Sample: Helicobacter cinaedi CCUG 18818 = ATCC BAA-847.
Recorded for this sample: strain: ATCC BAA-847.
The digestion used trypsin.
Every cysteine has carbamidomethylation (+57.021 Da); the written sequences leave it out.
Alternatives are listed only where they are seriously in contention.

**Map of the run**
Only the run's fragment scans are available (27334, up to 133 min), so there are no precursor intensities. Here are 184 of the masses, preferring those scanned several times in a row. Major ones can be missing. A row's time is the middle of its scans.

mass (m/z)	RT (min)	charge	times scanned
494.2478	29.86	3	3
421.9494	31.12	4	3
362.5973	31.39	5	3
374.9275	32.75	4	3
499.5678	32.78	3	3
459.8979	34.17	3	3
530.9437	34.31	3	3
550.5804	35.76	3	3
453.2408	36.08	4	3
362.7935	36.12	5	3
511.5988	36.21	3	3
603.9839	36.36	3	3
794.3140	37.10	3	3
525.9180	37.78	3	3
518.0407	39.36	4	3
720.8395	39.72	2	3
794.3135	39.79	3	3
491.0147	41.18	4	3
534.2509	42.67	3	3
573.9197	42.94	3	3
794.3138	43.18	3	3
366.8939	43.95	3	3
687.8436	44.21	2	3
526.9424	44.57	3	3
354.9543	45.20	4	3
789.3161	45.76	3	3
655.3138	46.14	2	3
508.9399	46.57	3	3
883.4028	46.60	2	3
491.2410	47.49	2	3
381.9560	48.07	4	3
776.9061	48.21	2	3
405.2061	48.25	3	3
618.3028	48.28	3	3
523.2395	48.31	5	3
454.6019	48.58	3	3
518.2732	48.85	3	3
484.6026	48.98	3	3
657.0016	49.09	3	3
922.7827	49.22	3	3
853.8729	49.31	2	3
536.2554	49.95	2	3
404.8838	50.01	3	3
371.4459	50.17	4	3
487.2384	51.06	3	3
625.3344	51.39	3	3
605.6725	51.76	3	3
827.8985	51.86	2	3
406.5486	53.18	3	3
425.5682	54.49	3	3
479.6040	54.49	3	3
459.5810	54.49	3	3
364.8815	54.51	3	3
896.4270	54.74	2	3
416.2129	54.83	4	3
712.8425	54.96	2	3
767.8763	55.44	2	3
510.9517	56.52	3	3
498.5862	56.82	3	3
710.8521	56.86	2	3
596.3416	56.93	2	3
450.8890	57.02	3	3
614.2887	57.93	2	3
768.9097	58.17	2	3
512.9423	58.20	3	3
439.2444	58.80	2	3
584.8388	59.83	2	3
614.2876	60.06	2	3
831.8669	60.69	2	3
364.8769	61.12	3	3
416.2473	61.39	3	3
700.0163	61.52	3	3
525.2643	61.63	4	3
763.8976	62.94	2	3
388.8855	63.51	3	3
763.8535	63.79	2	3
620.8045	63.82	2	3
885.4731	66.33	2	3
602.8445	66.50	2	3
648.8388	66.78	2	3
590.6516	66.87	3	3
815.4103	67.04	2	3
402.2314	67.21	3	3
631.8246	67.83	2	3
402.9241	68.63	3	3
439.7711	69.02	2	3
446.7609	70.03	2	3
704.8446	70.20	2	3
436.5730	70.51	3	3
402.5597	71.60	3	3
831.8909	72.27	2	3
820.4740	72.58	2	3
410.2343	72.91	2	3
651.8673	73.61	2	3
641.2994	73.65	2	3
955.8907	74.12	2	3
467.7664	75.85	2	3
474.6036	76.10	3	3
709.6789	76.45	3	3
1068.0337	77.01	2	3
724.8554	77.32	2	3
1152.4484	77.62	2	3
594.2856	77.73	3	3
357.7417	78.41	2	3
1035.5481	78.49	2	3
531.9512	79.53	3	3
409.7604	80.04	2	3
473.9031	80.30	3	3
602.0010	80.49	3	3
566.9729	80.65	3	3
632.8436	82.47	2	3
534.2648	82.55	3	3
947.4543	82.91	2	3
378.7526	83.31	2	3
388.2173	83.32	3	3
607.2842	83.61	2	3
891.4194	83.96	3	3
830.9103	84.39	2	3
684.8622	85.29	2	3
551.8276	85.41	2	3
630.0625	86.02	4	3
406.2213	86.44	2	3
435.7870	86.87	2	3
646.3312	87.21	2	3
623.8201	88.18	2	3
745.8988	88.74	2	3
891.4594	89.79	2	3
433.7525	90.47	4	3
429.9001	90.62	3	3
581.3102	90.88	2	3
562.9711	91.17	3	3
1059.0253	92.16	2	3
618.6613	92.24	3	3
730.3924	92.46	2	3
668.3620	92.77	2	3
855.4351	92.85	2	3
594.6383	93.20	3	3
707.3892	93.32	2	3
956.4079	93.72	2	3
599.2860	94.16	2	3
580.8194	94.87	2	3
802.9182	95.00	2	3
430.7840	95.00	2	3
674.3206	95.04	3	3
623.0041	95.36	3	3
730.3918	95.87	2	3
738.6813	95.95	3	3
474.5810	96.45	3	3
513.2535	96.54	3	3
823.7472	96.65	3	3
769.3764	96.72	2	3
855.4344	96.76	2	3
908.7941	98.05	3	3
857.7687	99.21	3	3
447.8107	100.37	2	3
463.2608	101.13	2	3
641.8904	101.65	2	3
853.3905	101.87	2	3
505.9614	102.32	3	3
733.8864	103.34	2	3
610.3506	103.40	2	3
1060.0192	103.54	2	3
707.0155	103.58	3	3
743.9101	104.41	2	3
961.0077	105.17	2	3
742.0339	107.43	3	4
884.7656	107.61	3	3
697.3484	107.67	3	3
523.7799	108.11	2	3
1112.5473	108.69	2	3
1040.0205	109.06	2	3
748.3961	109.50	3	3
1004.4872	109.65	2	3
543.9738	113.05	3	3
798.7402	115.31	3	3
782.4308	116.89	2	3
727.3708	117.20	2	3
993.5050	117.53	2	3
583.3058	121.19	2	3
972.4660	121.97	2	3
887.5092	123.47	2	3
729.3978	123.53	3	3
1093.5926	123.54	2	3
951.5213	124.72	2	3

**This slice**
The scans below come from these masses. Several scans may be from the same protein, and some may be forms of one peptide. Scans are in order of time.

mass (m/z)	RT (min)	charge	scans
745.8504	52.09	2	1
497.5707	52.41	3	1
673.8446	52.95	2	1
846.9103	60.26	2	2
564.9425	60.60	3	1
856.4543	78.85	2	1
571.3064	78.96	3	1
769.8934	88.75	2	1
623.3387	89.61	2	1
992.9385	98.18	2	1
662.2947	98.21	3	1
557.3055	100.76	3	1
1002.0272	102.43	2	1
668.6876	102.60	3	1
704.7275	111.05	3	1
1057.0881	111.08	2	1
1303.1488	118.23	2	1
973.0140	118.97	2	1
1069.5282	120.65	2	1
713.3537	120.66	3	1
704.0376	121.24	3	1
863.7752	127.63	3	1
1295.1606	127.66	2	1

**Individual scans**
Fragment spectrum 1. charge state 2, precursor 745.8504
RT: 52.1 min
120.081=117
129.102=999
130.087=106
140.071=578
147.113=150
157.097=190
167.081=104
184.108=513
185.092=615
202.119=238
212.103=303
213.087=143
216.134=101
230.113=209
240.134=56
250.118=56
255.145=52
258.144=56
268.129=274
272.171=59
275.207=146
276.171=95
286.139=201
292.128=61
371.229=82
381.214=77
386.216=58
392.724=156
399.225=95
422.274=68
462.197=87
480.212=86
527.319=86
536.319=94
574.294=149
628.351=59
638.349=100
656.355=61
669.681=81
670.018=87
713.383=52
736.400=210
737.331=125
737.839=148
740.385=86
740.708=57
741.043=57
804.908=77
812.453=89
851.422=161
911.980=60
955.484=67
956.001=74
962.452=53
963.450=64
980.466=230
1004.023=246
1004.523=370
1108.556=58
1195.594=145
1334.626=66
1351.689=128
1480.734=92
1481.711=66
Match: NNDFTDRIENPR
Assignment confidence: 90%
Not ruled out: none
Protein: Methyl-accepting transducer domain-containing protein (HCBAA847_0065, A0AAI8MKF1)
Fragment matches: 120.081 immonium F; 255.145 y2-NH3; 272.171 y2; 386.216 y3; 392.724 y6++; 480.212 b8-NH3++; 574.294 y9++; 628.351 y5; 737.331 prec-NH3++; 737.839 prec-NH3++ M+1

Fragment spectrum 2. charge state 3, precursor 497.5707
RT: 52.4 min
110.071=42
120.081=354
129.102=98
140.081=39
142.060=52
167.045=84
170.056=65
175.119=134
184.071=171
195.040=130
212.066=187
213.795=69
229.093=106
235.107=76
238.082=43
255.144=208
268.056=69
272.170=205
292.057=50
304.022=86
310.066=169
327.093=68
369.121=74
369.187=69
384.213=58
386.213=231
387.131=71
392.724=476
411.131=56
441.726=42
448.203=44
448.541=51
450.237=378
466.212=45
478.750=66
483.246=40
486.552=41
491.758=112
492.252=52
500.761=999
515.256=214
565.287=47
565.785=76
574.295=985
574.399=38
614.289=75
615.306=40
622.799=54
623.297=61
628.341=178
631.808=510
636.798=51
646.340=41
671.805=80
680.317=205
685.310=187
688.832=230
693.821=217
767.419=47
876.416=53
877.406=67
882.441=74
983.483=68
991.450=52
Same neutral mass as scan 1, at another charge and at about the same time. The peaks in common include that scan's y2, y3, y5, y6++ and y9++.
Match: NNDFTDRIENPR
Assignment confidence: 99%
Not ruled out: none
Protein: Methyl-accepting transducer domain-containing protein (HCBAA847_0065, A0AAI8MKF1)
Fragment matches: 120.081 immonium F; 175.119 y1; 212.066 b2-NH3; 229.093 b2; 255.144 y2-NH3; 272.170 y2; 327.093 b3-NH3; 369.187 y3-NH3; 384.213 y6-NH3++; 386.213 y3; 392.724 y6++; 441.726 y7-NH3++; 450.237 y7++; 491.758 y8-H2O++; 492.252 y8-NH3++; 500.761 y8++; 515.256 y4; 565.287 y9-H2O++; 565.785 y9-NH3++; 574.295 y9++; 622.799 y10-H2O++; 623.297 y10-NH3++; 628.341 y5; 631.808 y10++; 680.317 y11-NH3++; 688.832 y11++; 767.419 y6-NH3; 882.441 y7-NH3; 983.483 y8-NH3

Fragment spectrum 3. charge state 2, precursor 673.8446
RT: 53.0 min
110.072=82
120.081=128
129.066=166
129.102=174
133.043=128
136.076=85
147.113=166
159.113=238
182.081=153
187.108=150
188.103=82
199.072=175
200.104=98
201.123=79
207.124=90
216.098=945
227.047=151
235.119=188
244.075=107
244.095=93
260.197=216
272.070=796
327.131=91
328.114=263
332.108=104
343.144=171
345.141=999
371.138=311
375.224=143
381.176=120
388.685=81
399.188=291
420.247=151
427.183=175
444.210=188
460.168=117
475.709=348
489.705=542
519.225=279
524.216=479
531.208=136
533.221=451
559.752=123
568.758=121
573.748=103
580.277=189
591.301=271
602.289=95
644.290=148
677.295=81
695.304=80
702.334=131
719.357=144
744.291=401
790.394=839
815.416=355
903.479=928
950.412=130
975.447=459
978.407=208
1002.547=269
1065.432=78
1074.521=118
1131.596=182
Match: TNEVIAQSEDIK
Assignment confidence: 99%
Not ruled out: none
Protein: Methyl-accepting transducer domain-containing protein (HCBAA847_0065, A0AAI8MKF1)
Fragment matches: 129.102 y1-H2O; 147.113 y1; 188.103 a2; 199.072 b2-NH3; 200.104 int. AQ; 216.098 b2; 244.095 int. NE; 260.197 y2; 327.131 b3-H2O; 328.114 b3-NH3; 332.108 int. SED; 345.141 b3; 375.224 y3; 427.183 b4-NH3; 444.210 b4; 460.168 int. QSED; 591.301 y5; 702.334 y6-NH3; 719.357 y6; 790.394 y7; 903.479 y8; 1002.547 y9; 1131.596 y10

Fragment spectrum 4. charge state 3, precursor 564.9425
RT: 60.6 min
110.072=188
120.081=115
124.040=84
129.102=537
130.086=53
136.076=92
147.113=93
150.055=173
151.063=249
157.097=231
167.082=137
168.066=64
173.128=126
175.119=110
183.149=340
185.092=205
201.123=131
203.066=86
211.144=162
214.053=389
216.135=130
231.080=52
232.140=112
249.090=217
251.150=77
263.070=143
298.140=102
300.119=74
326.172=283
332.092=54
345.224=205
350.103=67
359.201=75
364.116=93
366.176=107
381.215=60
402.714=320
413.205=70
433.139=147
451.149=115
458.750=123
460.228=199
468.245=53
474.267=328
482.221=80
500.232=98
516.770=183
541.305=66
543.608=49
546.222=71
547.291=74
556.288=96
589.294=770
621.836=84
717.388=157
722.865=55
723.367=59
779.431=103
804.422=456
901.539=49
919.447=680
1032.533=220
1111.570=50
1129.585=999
Match: TM(+15.99)DSIPLDSKDEIGR
Assignment confidence: 99%
Not ruled out: none
Protein: Methyl-accepting transducer domain-containing protein (HCBAA847_0065, A0AAI8MKF1)
Fragment matches: 173.128 int. SI-CO; 175.119 y1; 183.149 int. IP-CO; 185.092 b2-CH4SO; 201.123 int. SI; 203.066 int. DS; 211.144 int. IP; 216.135 int. SK; 231.080 b2-H2O; 232.140 y2; 249.090 b2; 263.070 int. M(+15.99)D; 300.119 b3-CH4SO; 326.172 int. PLD; 332.092 int. M(+15.99)DS-H2O; 345.224 y3; 350.103 int. M(+15.99)DS; 359.201 y6++; 364.116 b3; 402.714 y7++; 413.205 int. DSIP; 433.139 b4-H2O; 451.149 b4; 460.228 y8++; 474.267 y4; 500.232 b5-CH4SO; 516.770 y9++; 543.608 prec-CH4SO+++; 546.222 b5-H2O; 556.288 y10-H2O++; 589.294 y5; 621.836 y11++; 717.388 y6; 722.865 y13++; 723.367 y13++ M+1; 804.422 y7; 919.447 y8; 1032.533 y9; 1111.570 y10-H2O; 1129.585 y10

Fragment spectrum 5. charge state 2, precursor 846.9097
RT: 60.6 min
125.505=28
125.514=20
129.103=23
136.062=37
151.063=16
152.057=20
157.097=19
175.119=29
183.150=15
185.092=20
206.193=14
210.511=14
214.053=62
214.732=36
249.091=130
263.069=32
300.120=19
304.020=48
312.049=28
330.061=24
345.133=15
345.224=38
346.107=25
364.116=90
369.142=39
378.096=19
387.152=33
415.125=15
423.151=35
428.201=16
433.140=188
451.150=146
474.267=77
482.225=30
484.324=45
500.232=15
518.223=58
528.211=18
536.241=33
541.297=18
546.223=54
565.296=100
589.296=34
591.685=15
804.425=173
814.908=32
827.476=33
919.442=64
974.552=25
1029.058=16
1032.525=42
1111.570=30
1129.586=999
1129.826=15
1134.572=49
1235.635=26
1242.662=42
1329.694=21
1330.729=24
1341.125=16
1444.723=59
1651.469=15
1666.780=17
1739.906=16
Same neutral mass as scan 4, at another charge and at about the same time. Recurring here: scan 4's y1, y3, y4, y5, y7, y8, y9 and y10.
Match: TM(+15.99)DSIPLDSKDEIGR
Assignment confidence: 99%
Not ruled out: none
Protein: Methyl-accepting transducer domain-containing protein (HCBAA847_0065, A0AAI8MKF1)
Fragment matches: 175.119 y1; 185.092 b2-CH4SO; 249.091 b2; 263.069 int. M(+15.99)D; 300.120 b3-CH4SO; 345.224 y3; 346.107 b3-H2O; 364.116 b3; 387.152 b4-CH4SO; 433.140 b4-H2O; 451.150 b4; 474.267 y4; 500.232 b5-CH4SO; 541.297 int. PLDSK; 546.223 b5-H2O; 565.296 y10++; 589.296 y5; 804.425 y7; 814.908 prec-CH4SO++; 919.442 y8; 1032.525 y9; 1111.570 y10-H2O; 1129.586 y10; 1242.662 y11; 1329.694 y12; 1444.723 y13

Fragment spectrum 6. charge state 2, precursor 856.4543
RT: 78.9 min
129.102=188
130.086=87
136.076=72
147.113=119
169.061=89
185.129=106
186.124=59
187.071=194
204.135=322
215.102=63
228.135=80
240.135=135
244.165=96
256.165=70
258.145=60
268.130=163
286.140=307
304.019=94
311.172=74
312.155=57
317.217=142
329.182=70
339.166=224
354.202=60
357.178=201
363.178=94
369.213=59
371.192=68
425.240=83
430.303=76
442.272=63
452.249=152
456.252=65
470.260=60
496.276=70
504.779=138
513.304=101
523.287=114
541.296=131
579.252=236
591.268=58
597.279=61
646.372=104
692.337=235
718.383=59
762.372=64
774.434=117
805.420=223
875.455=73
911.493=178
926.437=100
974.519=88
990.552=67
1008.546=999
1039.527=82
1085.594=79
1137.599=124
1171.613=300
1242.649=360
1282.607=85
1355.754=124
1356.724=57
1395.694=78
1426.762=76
Match: EGVALAYPHQTDIIGK
Assignment confidence: 99%
Not ruled out: none
Protein: Methyl-accepting transducer domain-containing protein (HCBAA847_0065, A0AAI8MKF1)
Fragment matches: 129.102 y1-H2O; 130.086 y1-NH3; 136.076 immonium Y; 147.113 y1; 169.061 b2-H2O; 185.129 int. AL; 186.124 y2-H2O; 187.071 b2; 204.135 y2; 228.135 int. GVA; 256.165 int. ALA; 258.145 a3; 268.130 b3-H2O; 286.140 b3; 317.217 y3; 329.182 a4; 339.166 b4-H2O; 357.178 b4; 363.178 int. PHQ; 430.303 y4; 452.249 b5-H2O; 456.252 y8++; 470.260 b5; 504.779 y9++; 513.304 a6; 523.287 b6-H2O; 541.296 b6; 579.252 int. PHQTD; 646.372 y6; 692.337 int. PHQTDI; 774.434 y7; 911.493 y8; 1008.546 y9; 1171.613 y10; 1242.649 y11; 1282.607 b12; 1395.694 b13; 1426.762 y13

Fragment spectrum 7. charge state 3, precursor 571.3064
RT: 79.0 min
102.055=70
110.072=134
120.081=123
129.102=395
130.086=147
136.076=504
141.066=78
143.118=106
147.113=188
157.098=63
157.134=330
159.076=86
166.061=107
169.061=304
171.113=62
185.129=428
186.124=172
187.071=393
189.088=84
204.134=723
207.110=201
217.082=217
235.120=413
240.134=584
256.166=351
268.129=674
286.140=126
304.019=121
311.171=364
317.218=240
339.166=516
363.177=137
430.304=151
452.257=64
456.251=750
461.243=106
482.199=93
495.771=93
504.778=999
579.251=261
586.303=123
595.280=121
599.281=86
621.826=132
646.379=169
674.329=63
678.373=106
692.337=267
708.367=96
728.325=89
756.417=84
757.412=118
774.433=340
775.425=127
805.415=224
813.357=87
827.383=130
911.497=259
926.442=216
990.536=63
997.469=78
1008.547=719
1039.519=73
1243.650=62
Same neutral mass as scan 6, in a different charge state and at about the same time. Recurring here: that scan's y3, y4, y6, y7, y8, y8++, y9 and y9++.
Match: EGVALAYPHQTDIIGK
Assignment confidence: 99%
Not ruled out: none
Protein: Methyl-accepting transducer domain-containing protein (HCBAA847_0065, A0AAI8MKF1)
Fragment matches: 102.055 a1; 110.072 immonium H; 129.102 y1-H2O; 130.086 y1-NH3; 136.076 immonium Y; 143.118 int. VA-CO; 147.113 y1; 157.098 int. GV; 157.134 int. AL-CO; 159.076 a2; 169.061 b2-H2O; 171.113 int. VA; 185.129 int. AL; 186.124 y2-H2O; 187.071 b2; 189.088 int. TD-CO; 204.134 y2; 217.082 int. TD; 235.120 int. PH; 256.166 int. ALA; 268.129 b3-H2O; 286.140 b3; 317.218 y3; 339.166 b4-H2O; 363.177 int. PHQ; 430.304 y4; 452.257 b5-H2O; 456.251 y8++; 482.199 int. HQTD; 495.771 y9-H2O++; 504.778 y9++; 579.251 int. PHQTD; 586.303 y10++; 621.826 y11++; 646.379 y6; 678.373 y12++; 692.337 int. PHQTDI; 756.417 y7-H2O; 757.412 y7-NH3; 774.433 y7; 911.497 y8; 990.536 y9-H2O; 1008.547 y9

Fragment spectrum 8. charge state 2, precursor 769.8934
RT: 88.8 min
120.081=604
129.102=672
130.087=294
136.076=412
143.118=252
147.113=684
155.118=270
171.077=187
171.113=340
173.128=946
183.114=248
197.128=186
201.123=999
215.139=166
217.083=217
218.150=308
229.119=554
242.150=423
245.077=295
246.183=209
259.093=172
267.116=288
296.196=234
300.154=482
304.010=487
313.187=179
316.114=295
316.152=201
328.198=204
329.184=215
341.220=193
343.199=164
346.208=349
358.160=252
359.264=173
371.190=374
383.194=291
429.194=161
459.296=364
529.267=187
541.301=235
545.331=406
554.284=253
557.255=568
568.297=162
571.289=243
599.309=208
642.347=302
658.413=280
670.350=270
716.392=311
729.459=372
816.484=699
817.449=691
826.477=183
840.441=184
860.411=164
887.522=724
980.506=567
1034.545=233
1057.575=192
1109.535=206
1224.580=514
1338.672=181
Match: LSTDSM(+15.99)ASALGELVK via the M+1 peak
Assignment confidence: 99%
Not ruled out: none
Protein: Methyl-accepting transducer domain-containing protein (HCBAA847_0065, A0AAI8MKF1)
Fragment matches: 129.102 y1-H2O; 130.087 y1-NH3; 147.113 y1; 173.128 a2; 183.114 b2-H2O; 201.123 b2; 242.150 int. ALG; 246.183 y2; 300.154 int. LGE; 329.184 int. SALG; 343.199 int. ASAL; 359.264 y3; 371.190 int. ALGE; 545.331 y5; 658.413 y6; 729.459 y7; 816.484 y8; 887.522 y9; 1034.545 y10
Another precursor seems to contribute: ISLDEYTEQIQAK, charge 2, m/z 769.39; its peaks: 218.150 y2; 346.208 y3; 459.296 y4; 716.392 y6; 980.506 y8; 1224.580 y10

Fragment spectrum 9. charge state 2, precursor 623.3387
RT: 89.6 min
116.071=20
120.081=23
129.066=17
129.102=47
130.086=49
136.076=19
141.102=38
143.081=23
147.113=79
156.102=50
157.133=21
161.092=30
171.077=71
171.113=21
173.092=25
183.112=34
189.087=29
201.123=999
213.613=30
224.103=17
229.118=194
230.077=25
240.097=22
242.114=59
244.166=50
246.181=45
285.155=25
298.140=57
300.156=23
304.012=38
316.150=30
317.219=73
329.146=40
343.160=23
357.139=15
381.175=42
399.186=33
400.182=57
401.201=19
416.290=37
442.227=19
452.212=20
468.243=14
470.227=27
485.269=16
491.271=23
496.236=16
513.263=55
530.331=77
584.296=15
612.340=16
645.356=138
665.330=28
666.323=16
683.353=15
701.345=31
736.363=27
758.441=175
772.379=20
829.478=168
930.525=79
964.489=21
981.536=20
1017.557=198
Match: DISTALDNVAVK
Assignment confidence: 99%
Not ruled out: none
Protein: Methyl-accepting transducer domain-containing protein (HCBAA847_0065, A0AAI8MKF1)
Fragment matches: 129.102 y1-H2O; 130.086 y1-NH3; 147.113 y1; 161.092 int. ST-CO; 171.077 int. ST-H2O; 171.113 int. VA; 173.092 int. TA; 189.087 int. ST; 201.123 a2; 229.118 b2; 230.077 int. DN; 246.181 y2; 285.155 int. NVA; 298.140 b3-H2O; 300.156 int. ALD; 316.150 b3; 317.219 y3; 329.146 int. DNV; 343.160 int. LDN; 399.186 b4-H2O; 400.182 int. DNVA; 401.201 int. TALD; 416.290 y4; 442.227 int. LDNV; 470.227 b5-H2O; 530.331 y5; 645.356 y6; 758.441 y7; 829.478 y8; 930.525 y9; 1017.557 y10

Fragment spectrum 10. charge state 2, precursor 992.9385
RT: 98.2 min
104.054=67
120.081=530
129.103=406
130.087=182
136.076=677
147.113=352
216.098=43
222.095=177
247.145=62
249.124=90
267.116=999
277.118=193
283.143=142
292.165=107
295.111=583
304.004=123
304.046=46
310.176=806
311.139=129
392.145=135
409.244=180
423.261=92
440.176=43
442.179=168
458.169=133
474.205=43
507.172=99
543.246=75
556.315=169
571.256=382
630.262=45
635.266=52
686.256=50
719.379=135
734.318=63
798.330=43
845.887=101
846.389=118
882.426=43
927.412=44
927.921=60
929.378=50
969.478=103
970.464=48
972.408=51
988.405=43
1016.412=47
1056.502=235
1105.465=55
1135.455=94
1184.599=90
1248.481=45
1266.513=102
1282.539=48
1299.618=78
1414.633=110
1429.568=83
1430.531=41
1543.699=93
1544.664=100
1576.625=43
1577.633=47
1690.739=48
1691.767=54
Match: MYFEDDKSSYYFVYK
Assignment confidence: 99%
Not ruled out: none
Protein: Methyl-accepting transducer domain-containing protein (HCBAA847_0065, A0AAI8MKF1)
Fragment matches: 104.054 immonium M; 120.081 immonium F; 129.103 y1-H2O; 130.087 y1-NH3; 136.076 immonium Y; 147.113 y1; 247.145 int. FV; 249.124 int. FE-CO; 267.116 a2; 277.118 int. FE; 283.143 int. YF-CO; 292.165 y2-H2O; 295.111 b2; 310.176 y2; 311.139 int. YF; 392.145 int. FED; 409.244 y3; 442.179 b3; 474.205 int. YYF; 507.172 int. FEDD; 556.315 y4; 686.256 b5; 719.379 y5; 845.887 y13++; 846.389 y13++ M+1; 882.426 y6; 927.412 y14++; 927.921 y14++ M+1; 929.378 b7; 969.478 y7; 988.405 a8; 1016.412 b8; 1056.502 y8; 1184.599 y9; 1248.481 b10-H2O; 1266.513 b10; 1299.618 y10; 1414.633 y11; 1429.568 b11; 1543.699 y12; 1576.625 b12; 1577.633 b12 M+1; 1690.739 y13

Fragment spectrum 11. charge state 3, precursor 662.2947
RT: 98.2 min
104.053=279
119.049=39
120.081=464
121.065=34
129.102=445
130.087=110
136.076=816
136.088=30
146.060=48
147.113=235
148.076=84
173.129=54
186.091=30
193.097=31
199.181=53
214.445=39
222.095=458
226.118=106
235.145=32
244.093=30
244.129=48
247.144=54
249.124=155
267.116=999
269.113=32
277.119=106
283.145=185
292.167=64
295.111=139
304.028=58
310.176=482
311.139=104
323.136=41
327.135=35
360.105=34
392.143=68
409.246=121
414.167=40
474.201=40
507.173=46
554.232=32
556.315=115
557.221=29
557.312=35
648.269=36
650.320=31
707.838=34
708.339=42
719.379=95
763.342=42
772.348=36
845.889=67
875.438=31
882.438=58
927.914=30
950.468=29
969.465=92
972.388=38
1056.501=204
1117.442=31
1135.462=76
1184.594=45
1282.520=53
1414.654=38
Same neutral mass as scan 10, at another charge and at about the same time. The peaks in common include scan 10's y4, y5, y6, y7, y8, y9, y11 and y13++.
Match: MYFEDDKSSYYFVYK
Assignment confidence: 99%
Not ruled out: none
Protein: Methyl-accepting transducer domain-containing protein (HCBAA847_0065, A0AAI8MKF1)
Fragment matches: 104.053 immonium M; 120.081 immonium F; 129.102 y1-H2O; 130.087 y1-NH3; 136.076 immonium Y; 147.113 y1; 244.129 int. DK; 247.144 int. FV; 249.124 int. FE-CO; 267.116 a2; 277.119 int. FE; 283.145 int. YF-CO; 292.167 y2-H2O; 295.111 b2; 310.176 y2; 311.139 int. YF; 327.135 int. YY; 360.105 int. EDD; 392.143 int. FED; 409.246 y3; 414.167 int. SYY; 474.201 int. YYF; 507.173 int. FEDD; 556.315 y4; 650.320 y10++; 707.838 y11++; 708.339 y11++ M+1; 719.379 y5; 763.342 y12-H2O++; 772.348 y12++; 845.889 y13++; 882.438 y6; 969.465 y7; 1056.501 y8; 1184.594 y9; 1414.654 y11

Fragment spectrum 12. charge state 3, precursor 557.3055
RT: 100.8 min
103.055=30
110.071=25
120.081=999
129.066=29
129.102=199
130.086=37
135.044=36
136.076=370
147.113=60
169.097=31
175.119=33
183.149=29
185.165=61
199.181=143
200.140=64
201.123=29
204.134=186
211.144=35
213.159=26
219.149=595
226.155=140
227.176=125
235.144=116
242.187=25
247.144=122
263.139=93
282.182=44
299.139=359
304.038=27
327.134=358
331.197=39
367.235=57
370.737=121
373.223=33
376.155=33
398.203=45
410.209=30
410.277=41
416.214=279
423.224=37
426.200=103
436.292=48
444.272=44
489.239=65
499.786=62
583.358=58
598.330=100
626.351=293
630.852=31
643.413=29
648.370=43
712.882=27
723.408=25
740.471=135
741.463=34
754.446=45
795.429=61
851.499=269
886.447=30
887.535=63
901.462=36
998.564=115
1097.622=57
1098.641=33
Match: FVYYVFPKPLPDGK
Assignment confidence: 99%
Not ruled out: none
Protein: Methyl-accepting transducer domain-containing protein (HCBAA847_0065, A0AAI8MKF1)
Fragment matches: 120.081 immonium F; 129.102 y1-H2O; 130.086 y1-NH3; 136.076 immonium Y; 147.113 y1; 183.149 int. PL-CO; 204.134 y2; 211.144 int. PL; 219.149 a2; 226.155 int. PK; 235.144 int. VY-CO; 247.144 b2; 263.139 int. VY; 299.139 int. YY-CO; 327.134 int. YY; 373.223 int. FPK; 398.203 y4-H2O; 410.209 b3; 416.214 y4; 423.224 int. PLPD; 426.200 int. VYY; 436.292 int. PKPL; 499.786 y9++; 626.351 y6; 630.852 y11++; 648.370 int. PKPLPD; 754.446 y7; 851.499 y8; 998.564 y9

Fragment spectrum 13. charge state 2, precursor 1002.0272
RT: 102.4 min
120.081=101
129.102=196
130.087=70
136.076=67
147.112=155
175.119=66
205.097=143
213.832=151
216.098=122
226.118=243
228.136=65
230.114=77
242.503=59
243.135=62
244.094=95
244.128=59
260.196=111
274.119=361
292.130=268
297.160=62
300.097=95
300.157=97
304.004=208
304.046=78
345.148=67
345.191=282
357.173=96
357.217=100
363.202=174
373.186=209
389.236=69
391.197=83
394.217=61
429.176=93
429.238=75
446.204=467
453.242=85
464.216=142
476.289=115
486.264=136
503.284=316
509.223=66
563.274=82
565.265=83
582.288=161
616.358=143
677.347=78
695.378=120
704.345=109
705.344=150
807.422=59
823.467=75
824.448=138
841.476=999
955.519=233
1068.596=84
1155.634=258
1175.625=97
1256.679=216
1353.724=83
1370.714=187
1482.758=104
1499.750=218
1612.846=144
Match: FGSVIENTSLNPQINELK
Assignment confidence: 99%
Not ruled out: none
Protein: Methyl-accepting transducer domain-containing protein (HCBAA847_0065, A0AAI8MKF1)
Fragment matches: 120.081 immonium F; 129.102 y1-H2O; 130.087 y1-NH3; 147.112 y1; 205.097 b2; 216.098 int. NT; 226.118 int. PQ; 228.136 int. LN; 243.135 int. IE; 244.094 int. EN; 244.128 int. GSV; 260.196 y2; 274.119 b3-H2O; 292.130 b3; 363.202 a4; 373.186 b4-H2O; 389.236 y3; 391.197 b4; 453.242 int. LNPQ; 486.264 b5-H2O; 503.284 y4; 582.288 int. PQINE; 616.358 y5; 677.347 y12-NH3++; 823.467 y7-H2O; 824.448 y7-NH3; 841.476 y7; 955.519 y8; 1068.596 y9; 1155.634 y10; 1256.679 y11; 1370.714 y12; 1482.758 b14-H2O; 1499.750 y13; 1612.846 y14

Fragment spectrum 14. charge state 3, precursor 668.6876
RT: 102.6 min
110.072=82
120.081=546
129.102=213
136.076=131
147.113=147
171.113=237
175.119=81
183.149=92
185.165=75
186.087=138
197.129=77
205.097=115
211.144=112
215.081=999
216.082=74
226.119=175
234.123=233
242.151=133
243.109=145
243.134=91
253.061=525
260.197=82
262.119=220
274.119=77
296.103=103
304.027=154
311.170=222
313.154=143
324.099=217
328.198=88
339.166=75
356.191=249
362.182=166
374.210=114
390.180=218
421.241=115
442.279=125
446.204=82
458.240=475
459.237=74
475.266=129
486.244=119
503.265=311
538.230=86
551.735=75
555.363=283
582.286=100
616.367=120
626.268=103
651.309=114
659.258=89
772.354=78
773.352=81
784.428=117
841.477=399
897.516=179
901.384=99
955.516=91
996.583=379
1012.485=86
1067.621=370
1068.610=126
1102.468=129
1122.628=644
Match: FGSVIENTSLNPQINELK via the M+1 peak
Assignment confidence: 90%
Not ruled out: none
Protein: Methyl-accepting transducer domain-containing protein (HCBAA847_0065, A0AAI8MKF1)
Fragment matches: 120.081 immonium F; 129.102 y1-H2O; 147.113 y1; 205.097 b2; 260.197 y2; 274.119 b3-H2O; 421.241 y7++; 616.367 y5; 841.477 y7; 955.516 y8; 1068.610 y9

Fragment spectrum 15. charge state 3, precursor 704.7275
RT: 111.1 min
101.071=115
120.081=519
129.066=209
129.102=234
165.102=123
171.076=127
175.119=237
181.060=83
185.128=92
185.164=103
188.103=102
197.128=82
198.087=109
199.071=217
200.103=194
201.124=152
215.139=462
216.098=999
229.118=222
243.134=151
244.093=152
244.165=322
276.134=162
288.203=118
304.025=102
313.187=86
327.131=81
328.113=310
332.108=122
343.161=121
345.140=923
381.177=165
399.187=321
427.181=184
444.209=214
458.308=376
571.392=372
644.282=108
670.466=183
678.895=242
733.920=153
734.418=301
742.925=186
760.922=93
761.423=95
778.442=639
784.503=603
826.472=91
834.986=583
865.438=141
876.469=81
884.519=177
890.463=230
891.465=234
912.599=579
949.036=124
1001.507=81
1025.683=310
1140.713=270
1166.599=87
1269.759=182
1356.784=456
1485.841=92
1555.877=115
Against scan 3, this peptide measures about 765.49 Da heavier. Recurring here: that scan's b2, b3 and b4. Moved by the same mass: scan 3's y1 to 912.599 (y8 here), y2 to 1025.683 (y9 here), y3 to 1140.713 (y10 here), y5 to 1356.784 (y12 here), y7 to 1555.877 (y14 here).
Match: TNEVIAQSEDIKNVIGIIR
Assignment confidence: 99%
Not ruled out: none
Protein: Methyl-accepting transducer domain-containing protein (HCBAA847_0065, A0AAI8MKF1)
Fragment matches: 101.071 immonium Q; 175.119 y1; 185.128 int. IA; 188.103 a2; 198.087 b2-H2O; 199.071 b2-NH3; 200.103 int. AQ; 201.124 int. EV-CO; 216.098 b2; 229.118 int. EV; 244.093 int. NE; 288.203 y2; 313.187 int. IAQ; 327.131 b3-H2O; 328.113 b3-NH3; 332.108 int. SED; 343.161 int. NEV; 345.140 b3; 427.181 b4-NH3; 444.209 b4; 458.308 y4; 571.392 y5; 670.466 y6; 678.895 y12++; 733.920 y13-H2O++; 734.418 y13-NH3++; 742.925 y13++; 778.442 y14++; 784.503 y7; 826.472 y15-NH3++; 834.986 y15++; 884.519 y16++; 912.599 y8; 949.036 y17++; 1025.683 y9; 1140.713 y10; 1269.759 y11; 1356.784 y12; 1555.877 y14

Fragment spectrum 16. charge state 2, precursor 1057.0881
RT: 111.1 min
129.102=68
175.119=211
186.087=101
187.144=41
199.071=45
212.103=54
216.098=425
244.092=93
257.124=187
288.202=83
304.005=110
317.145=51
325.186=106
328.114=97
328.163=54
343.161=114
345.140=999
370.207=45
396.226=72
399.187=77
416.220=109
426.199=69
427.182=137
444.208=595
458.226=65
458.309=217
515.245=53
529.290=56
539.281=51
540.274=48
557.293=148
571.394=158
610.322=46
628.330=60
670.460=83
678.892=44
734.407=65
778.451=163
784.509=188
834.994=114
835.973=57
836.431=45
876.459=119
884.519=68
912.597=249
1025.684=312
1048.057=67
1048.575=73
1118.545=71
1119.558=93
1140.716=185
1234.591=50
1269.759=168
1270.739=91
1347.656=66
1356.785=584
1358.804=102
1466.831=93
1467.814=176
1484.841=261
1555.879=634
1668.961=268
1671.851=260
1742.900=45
Match: TNEVIAQSEDIKNVIGIIR via the M+1 peak
Assignment confidence: 99%
Not ruled out: none
Protein: Methyl-accepting transducer domain-containing protein (HCBAA847_0065, A0AAI8MKF1)
Fragment matches: 175.119 y1; 199.071 b2-NH3; 216.098 b2; 244.092 int. NE; 288.202 y2; 317.145 a3; 328.114 b3-NH3; 343.161 int. NEV; 345.140 b3; 426.199 b4-H2O; 427.182 b4-NH3; 444.208 b4; 458.309 y4; 539.281 b5-H2O; 557.293 b5; 571.394 y5; 610.322 b6-H2O; 628.330 b6; 670.460 y6; 678.892 y12++; 734.407 y13-NH3++; 778.451 y14++; 784.509 y7; 834.994 y15++; 884.519 y16++; 912.597 y8; 1025.684 y9; 1140.716 y10; 1269.759 y11; 1356.785 y12; 1466.831 y13-H2O; 1467.814 y13-NH3; 1484.841 y13; 1555.879 y14; 1668.961 y15

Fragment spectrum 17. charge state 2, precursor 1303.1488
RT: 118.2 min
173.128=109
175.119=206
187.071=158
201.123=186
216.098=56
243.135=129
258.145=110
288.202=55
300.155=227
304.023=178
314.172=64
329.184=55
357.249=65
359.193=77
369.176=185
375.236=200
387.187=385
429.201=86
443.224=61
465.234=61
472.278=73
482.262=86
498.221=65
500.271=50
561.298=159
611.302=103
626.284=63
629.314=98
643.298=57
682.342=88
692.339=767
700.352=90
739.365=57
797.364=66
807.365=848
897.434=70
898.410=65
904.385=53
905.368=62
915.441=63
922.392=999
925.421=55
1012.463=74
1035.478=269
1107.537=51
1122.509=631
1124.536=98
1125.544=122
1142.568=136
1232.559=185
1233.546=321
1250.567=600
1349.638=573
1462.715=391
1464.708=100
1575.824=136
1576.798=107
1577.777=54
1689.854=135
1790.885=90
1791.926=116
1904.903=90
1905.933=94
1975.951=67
Match: SLGEIEANTNLLVQSINDM(+15.99)AESIK
Assignment confidence: 90%
Not ruled out: none
Protein: Methyl-accepting transducer domain-containing protein (HCBAA847_0065, A0AAI8MKF1)
Fragment matches: 173.128 a2; 201.123 b2; 258.145 b3; 300.155 int. LGE; 314.172 int. IEA; 329.184 int. TNL; 359.193 a4; 369.176 b4-H2O; 387.187 b4; 429.201 int. GEIE; 443.224 int. NTNL; 472.278 a5; 482.262 b5-H2O; 500.271 b5; 611.302 b6-H2O; 629.314 b6; 682.342 b7-H2O; 700.352 b7; 797.364 b8-NH3; 897.434 b9-H2O; 898.410 b9-NH3; 915.441 b9; 1012.463 b10-NH3; 1125.544 b11-NH3; 1142.568 b11; 1791.926 y16

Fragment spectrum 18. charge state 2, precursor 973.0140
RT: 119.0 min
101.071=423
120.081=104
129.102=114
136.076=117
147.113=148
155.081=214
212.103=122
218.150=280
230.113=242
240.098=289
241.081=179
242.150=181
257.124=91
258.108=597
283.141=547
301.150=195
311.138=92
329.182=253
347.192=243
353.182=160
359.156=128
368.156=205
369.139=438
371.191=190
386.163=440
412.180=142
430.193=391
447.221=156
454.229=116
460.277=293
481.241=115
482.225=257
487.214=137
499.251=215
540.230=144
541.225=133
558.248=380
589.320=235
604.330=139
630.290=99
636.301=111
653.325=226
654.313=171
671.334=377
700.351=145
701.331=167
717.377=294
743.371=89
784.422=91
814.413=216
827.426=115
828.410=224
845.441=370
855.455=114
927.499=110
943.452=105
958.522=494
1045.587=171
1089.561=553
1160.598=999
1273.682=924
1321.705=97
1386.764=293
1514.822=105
Match: ATQEQIIAMLQQEIEAK via the M+1 peak
Assignment confidence: 99%
Not ruled out: none
Protein: Methyl-accepting transducer domain-containing protein (HCBAA847_0065, A0AAI8MKF1)
Fragment matches: 101.071 immonium Q; 129.102 y1-H2O; 147.113 y1; 155.081 b2-H2O; 212.103 int. TQ-H2O; 218.150 y2; 230.113 int. TQ; 240.098 int. QE-H2O; 242.150 int. QI; 257.124 int. QQ; 258.108 int. QE; 283.141 b3-H2O; 301.150 b3; 329.182 y3-H2O; 347.192 y3; 353.182 int. EQI-H2O; 359.156 int. TQE; 371.191 int. EQI; 412.180 b4-H2O; 430.193 b4; 460.277 y4; 487.214 int. TQEQ; 499.251 int. QEQI; 541.225 b5-NH3; 558.248 b5; 589.320 y5; 653.325 b6-H2O; 654.313 b6-NH3; 671.334 b6; 700.351 y6-NH3; 717.377 y6; 784.422 b7; 827.426 y7-H2O; 828.410 y7-NH3; 845.441 y7; 855.455 b8; 958.522 y8; 1089.561 y9; 1160.598 y10; 1273.682 y11; 1386.764 y12; 1514.822 y13

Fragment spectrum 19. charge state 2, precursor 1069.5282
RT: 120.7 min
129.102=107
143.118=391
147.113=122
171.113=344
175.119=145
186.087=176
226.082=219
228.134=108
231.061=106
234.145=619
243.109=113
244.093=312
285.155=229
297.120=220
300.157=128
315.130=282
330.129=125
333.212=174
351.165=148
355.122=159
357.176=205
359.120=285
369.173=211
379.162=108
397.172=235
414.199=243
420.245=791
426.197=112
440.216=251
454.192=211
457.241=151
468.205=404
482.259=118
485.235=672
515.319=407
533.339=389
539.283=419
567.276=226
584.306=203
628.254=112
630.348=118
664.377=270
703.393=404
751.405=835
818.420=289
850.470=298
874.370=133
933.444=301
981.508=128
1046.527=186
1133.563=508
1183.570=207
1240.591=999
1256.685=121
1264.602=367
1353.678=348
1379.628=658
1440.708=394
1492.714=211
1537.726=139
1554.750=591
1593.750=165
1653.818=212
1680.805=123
Match: GLENAVNSLGDSMVSMLSVSK
Assignment confidence: 99%
Not ruled out: none
Protein: Methyl-accepting transducer domain-containing protein (HCBAA847_0065, A0AAI8MKF1)
Fragment matches: 129.102 y1-H2O; 143.118 a2; 147.113 y1; 171.113 b2; 186.087 int. NA; 226.082 int. EN-H2O; 234.145 y2; 244.093 int. EN; 285.155 int. NAV; 297.120 int. ENA-H2O; 300.157 b3; 315.130 int. ENA; 333.212 y3; 357.176 int. LEN; 397.172 b4-NH3; 414.199 b4; 420.245 y4; 457.241 a5; 468.205 b5-NH3; 485.235 b5; 515.319 y5-H2O; 567.276 b6-NH3; 584.306 b6; 751.405 y7; 850.470 y8; 981.508 y9; 1183.570 y11; 1240.591 y12; 1353.678 y13; 1440.708 y14; 1537.726 y15-NH3; 1554.750 y15; 1653.818 y16

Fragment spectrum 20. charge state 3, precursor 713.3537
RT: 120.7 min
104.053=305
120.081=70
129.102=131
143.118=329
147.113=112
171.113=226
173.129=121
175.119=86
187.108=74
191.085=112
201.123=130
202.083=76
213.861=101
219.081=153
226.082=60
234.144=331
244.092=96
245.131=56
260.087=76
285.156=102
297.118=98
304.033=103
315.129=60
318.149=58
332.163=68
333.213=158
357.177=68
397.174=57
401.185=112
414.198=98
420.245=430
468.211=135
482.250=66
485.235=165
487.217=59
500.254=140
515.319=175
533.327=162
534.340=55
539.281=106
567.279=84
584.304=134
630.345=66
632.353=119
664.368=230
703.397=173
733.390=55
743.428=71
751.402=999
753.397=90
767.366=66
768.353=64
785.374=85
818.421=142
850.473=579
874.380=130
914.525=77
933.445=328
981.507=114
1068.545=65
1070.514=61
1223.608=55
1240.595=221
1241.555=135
The same neutral mass as scan 19, in a different charge state and at about the same time. Shared peaks include that scan's y1, y2, y3, y4, y7, y8, y9 and y12.
Match: GLENAVNSLGDSMVSMLSVSK
Assignment confidence: 99%
Not ruled out: none
Protein: Methyl-accepting transducer domain-containing protein (HCBAA847_0065, A0AAI8MKF1)
Fragment matches: 104.053 immonium M; 129.102 y1-H2O; 143.118 a2; 147.113 y1; 171.113 b2; 173.129 int. SL-CO; 187.108 int. VS; 191.085 int. SM-CO; 201.123 int. SL; 202.083 int. NS; 219.081 int. SM; 226.082 int. EN-H2O; 234.144 y2; 244.092 int. EN; 245.131 int. ML; 260.087 int. GDS; 285.156 int. NAV; 297.118 int. ENA-H2O; 315.129 int. ENA; 318.149 int. SMV; 332.163 int. SML; 333.213 y3; 357.177 int. LEN; 397.174 b4-NH3; 414.198 b4; 420.245 y4; 468.211 b5-NH3; 482.250 y9-H2O++; 485.235 b5; 515.319 y5-H2O; 533.327 y5; 567.279 b6-NH3; 584.304 b6; 664.368 y6; 733.390 y7-H2O; 751.402 y7; 767.366 b8-H2O; 768.353 b8-NH3; 785.374 b8; 850.473 y8; 981.507 y9; 1068.545 y10; 1070.514 b11; 1240.595 y12

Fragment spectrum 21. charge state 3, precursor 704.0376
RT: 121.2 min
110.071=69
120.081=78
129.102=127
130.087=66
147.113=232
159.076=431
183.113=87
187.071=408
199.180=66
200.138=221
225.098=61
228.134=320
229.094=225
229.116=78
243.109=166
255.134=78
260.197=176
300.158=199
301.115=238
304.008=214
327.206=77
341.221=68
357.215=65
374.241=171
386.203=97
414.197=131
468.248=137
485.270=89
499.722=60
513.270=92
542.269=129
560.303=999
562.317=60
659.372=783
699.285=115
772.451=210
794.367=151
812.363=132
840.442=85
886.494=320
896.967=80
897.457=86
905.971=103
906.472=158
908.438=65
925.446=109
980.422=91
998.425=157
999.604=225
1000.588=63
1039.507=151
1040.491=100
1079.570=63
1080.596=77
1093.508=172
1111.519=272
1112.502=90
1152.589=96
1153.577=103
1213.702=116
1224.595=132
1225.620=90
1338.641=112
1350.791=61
Match: DAINQMSHTLLNLVGENLK
Assignment confidence: 99%
Not ruled out: none
Protein: Methyl-accepting transducer domain-containing protein (HCBAA847_0065, A0AAI8MKF1)
Fragment matches: 110.071 immonium H; 129.102 y1-H2O; 130.087 y1-NH3; 147.113 y1; 159.076 a2; 187.071 b2; 200.138 int. IN-CO; 225.098 int. SH; 228.134 int. IN; 243.109 int. NQ; 260.197 y2; 300.158 b3; 301.115 int. GEN; 341.221 int. LLN; 357.215 y3-NH3; 374.241 y3; 386.203 a4; 414.197 b4; 485.270 y4-H2O; 499.722 b9++; 560.303 y5; 659.372 y6; 772.451 y7; 840.442 y15-NH3++; 886.494 y8; 896.967 y16-H2O++; 897.457 y16-NH3++; 905.971 y16++; 906.472 y16++ M+1; 980.422 b9-H2O; 998.425 b9; 1093.508 b10-H2O; 1111.519 b10; 1213.702 y11; 1224.595 b11; 1338.641 b12; 1350.791 y12

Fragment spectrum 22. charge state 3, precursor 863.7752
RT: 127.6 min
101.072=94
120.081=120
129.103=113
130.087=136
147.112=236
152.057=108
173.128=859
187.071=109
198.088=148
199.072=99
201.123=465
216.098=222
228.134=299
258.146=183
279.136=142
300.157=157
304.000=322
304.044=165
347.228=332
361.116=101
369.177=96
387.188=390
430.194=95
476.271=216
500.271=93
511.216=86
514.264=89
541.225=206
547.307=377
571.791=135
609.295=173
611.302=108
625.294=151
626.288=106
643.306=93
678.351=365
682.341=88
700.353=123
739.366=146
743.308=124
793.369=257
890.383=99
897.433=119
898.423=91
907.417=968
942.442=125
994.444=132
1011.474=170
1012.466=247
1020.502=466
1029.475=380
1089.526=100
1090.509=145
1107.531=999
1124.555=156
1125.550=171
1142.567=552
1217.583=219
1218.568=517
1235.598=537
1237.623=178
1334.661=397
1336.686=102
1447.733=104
Against scan 17, the neutral mass is about 15.98 Da lighter. The peaks in common include that scan's b2, b3, b4, b5, b7 and b11.
Match: SLGEIEANTNLLVQSINDMAESIK
Assignment confidence: 99%
Not ruled out: none
Protein: Methyl-accepting transducer domain-containing protein (HCBAA847_0065, A0AAI8MKF1)
Fragment matches: 101.072 immonium Q; 129.103 y1-H2O; 130.087 y1-NH3; 147.112 y1; 173.128 a2; 187.071 int. GE; 198.088 int. NT-H2O; 201.123 b2; 216.098 int. NT; 228.134 int. NL; 258.146 b3; 300.157 int. LGE; 347.228 y3; 361.116 int. NDM; 369.177 b4-H2O; 387.188 b4; 430.194 int. SIND; 476.271 y4; 500.271 b5; 547.307 y5; 609.295 y11-H2O++; 611.302 b6-H2O; 678.351 y6; 682.341 b7-H2O; 700.353 b7; 793.369 y7; 890.383 y8-NH3; 897.433 b9-H2O; 898.423 b9-NH3; 907.417 y8; 1011.474 b10-H2O; 1012.466 b10-NH3; 1020.502 y9; 1029.475 b10; 1089.526 y10-H2O; 1090.509 y10-NH3; 1107.531 y10; 1124.555 b11-H2O; 1125.550 b11-NH3; 1142.567 b11; 1217.583 y11-H2O; 1218.568 y11-NH3; 1235.598 y11; 1334.661 y12; 1447.733 y13

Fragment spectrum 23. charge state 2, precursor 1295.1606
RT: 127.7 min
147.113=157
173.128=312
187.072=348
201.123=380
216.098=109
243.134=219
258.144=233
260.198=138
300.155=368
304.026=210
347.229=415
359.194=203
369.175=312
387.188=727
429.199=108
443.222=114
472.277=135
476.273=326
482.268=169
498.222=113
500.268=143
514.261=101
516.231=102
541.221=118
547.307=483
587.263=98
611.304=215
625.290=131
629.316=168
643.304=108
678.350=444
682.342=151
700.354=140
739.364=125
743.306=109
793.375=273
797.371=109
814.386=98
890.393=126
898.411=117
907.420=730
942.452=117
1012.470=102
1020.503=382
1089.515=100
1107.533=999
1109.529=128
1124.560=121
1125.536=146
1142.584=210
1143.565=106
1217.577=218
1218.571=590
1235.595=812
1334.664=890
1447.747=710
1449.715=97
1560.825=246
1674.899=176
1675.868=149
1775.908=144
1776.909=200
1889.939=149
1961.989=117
Same neutral mass as scan 22, at another charge and at about the same time. Recurring here: that scan's y6, y7, y8, y9, y10, y11, y12 and y13.
Match: SLGEIEANTNLLVQSINDMAESIK
Assignment confidence: 99%
Not ruled out: none
Protein: Methyl-accepting transducer domain-containing protein (HCBAA847_0065, A0AAI8MKF1)
Fragment matches: 147.113 y1; 173.128 a2; 187.072 int. GE; 201.123 b2; 216.098 int. NT; 243.134 int. EI; 258.144 b3; 260.198 y2; 300.155 int. LGE; 347.229 y3; 359.194 a4; 369.175 b4-H2O; 387.188 b4; 429.199 int. GEIE; 443.222 int. NTNL; 472.277 a5; 476.273 y4; 482.268 b5-H2O; 500.268 b5; 547.307 y5; 611.304 b6-H2O; 629.316 b6; 678.350 y6; 682.342 b7-H2O; 700.354 b7; 793.375 y7; 797.371 b8-NH3; 814.386 b8; 890.393 y8-NH3; 898.411 b9-NH3; 907.420 y8; 1012.470 b10-NH3; 1020.503 y9; 1089.515 y10-H2O; 1107.533 y10; 1124.560 b11-H2O; 1125.536 b11-NH3; 1142.584 b11; 1217.577 y11-H2O; 1218.571 y11-NH3; 1235.595 y11; 1334.664 y12; 1447.747 y13; 1560.825 y14; 1775.908 y16; 1776.909 y16 M+1; 1889.939 y17

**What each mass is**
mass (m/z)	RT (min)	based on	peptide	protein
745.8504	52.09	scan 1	NNDFTDRIENPR	Methyl-accepting transducer domain-containing protein (A0AAI8MKF1)
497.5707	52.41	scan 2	NNDFTDRIENPR	Methyl-accepting transducer domain-containing protein (A0AAI8MKF1)
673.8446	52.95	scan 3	TNEVIAQSEDIK	Methyl-accepting transducer domain-containing protein (A0AAI8MKF1)
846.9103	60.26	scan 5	TM(+15.99)DSIPLDSKDEIGR	Methyl-accepting transducer domain-containing protein (A0AAI8MKF1)
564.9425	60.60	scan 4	TM(+15.99)DSIPLDSKDEIGR	Methyl-accepting transducer domain-containing protein (A0AAI8MKF1)
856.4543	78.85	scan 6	EGVALAYPHQTDIIGK	Methyl-accepting transducer domain-containing protein (A0AAI8MKF1)
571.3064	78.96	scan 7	EGVALAYPHQTDIIGK	Methyl-accepting transducer domain-containing protein (A0AAI8MKF1)
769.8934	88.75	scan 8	LSTDSM(+15.99)ASALGELVK via the M+1 peak	Methyl-accepting transducer domain-containing protein (A0AAI8MKF1)
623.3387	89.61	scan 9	DISTALDNVAVK	Methyl-accepting transducer domain-containing protein (A0AAI8MKF1)
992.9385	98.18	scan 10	MYFEDDKSSYYFVYK	Methyl-accepting transducer domain-containing protein (A0AAI8MKF1)
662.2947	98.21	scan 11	MYFEDDKSSYYFVYK	Methyl-accepting transducer domain-containing protein (A0AAI8MKF1)
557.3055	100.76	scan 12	FVYYVFPKPLPDGK	Methyl-accepting transducer domain-containing protein (A0AAI8MKF1)
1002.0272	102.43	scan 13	FGSVIENTSLNPQINELK	Methyl-accepting transducer domain-containing protein (A0AAI8MKF1)
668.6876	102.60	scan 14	FGSVIENTSLNPQINELK via the M+1 peak	Methyl-accepting transducer domain-containing protein (A0AAI8MKF1)
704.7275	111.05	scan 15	TNEVIAQSEDIKNVIGIIR	Methyl-accepting transducer domain-containing protein (A0AAI8MKF1)
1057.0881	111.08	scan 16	TNEVIAQSEDIKNVIGIIR via the M+1 peak	Methyl-accepting transducer domain-containing protein (A0AAI8MKF1)
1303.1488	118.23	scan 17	SLGEIEANTNLLVQSINDM(+15.99)AESIK	Methyl-accepting transducer domain-containing protein (A0AAI8MKF1)
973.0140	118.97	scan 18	ATQEQIIAMLQQEIEAK via the M+1 peak	Methyl-accepting transducer domain-containing protein (A0AAI8MKF1)
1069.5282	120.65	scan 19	GLENAVNSLGDSMVSMLSVSK	Methyl-accepting transducer domain-containing protein (A0AAI8MKF1)
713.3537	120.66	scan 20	GLENAVNSLGDSMVSMLSVSK	Methyl-accepting transducer domain-containing protein (A0AAI8MKF1)
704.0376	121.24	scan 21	DAINQMSHTLLNLVGENLK	Methyl-accepting transducer domain-containing protein (A0AAI8MKF1)
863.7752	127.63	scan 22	SLGEIEANTNLLVQSINDMAESIK	Methyl-accepting transducer domain-containing protein (A0AAI8MKF1)
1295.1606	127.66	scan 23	SLGEIEANTNLLVQSINDMAESIK	Methyl-accepting transducer domain-containing protein (A0AAI8MKF1)

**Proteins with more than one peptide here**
- Scans 1, 2, 3, 4, 5, 6, 7, 8, 9, 10, 11, 12, 13, 14, 15, 16, 17, 18, 19, 20, 21, 22 and 23: 14 peptides of Methyl-accepting transducer domain-containing protein (HCBAA847_0065, A0AAI8MKF1). These scans cover residues 41-57, 60-74, 92-122, 152-165, 264-278, 316-352, 363-395, 447-465, 509-532 and 564-575 of its 585 residues.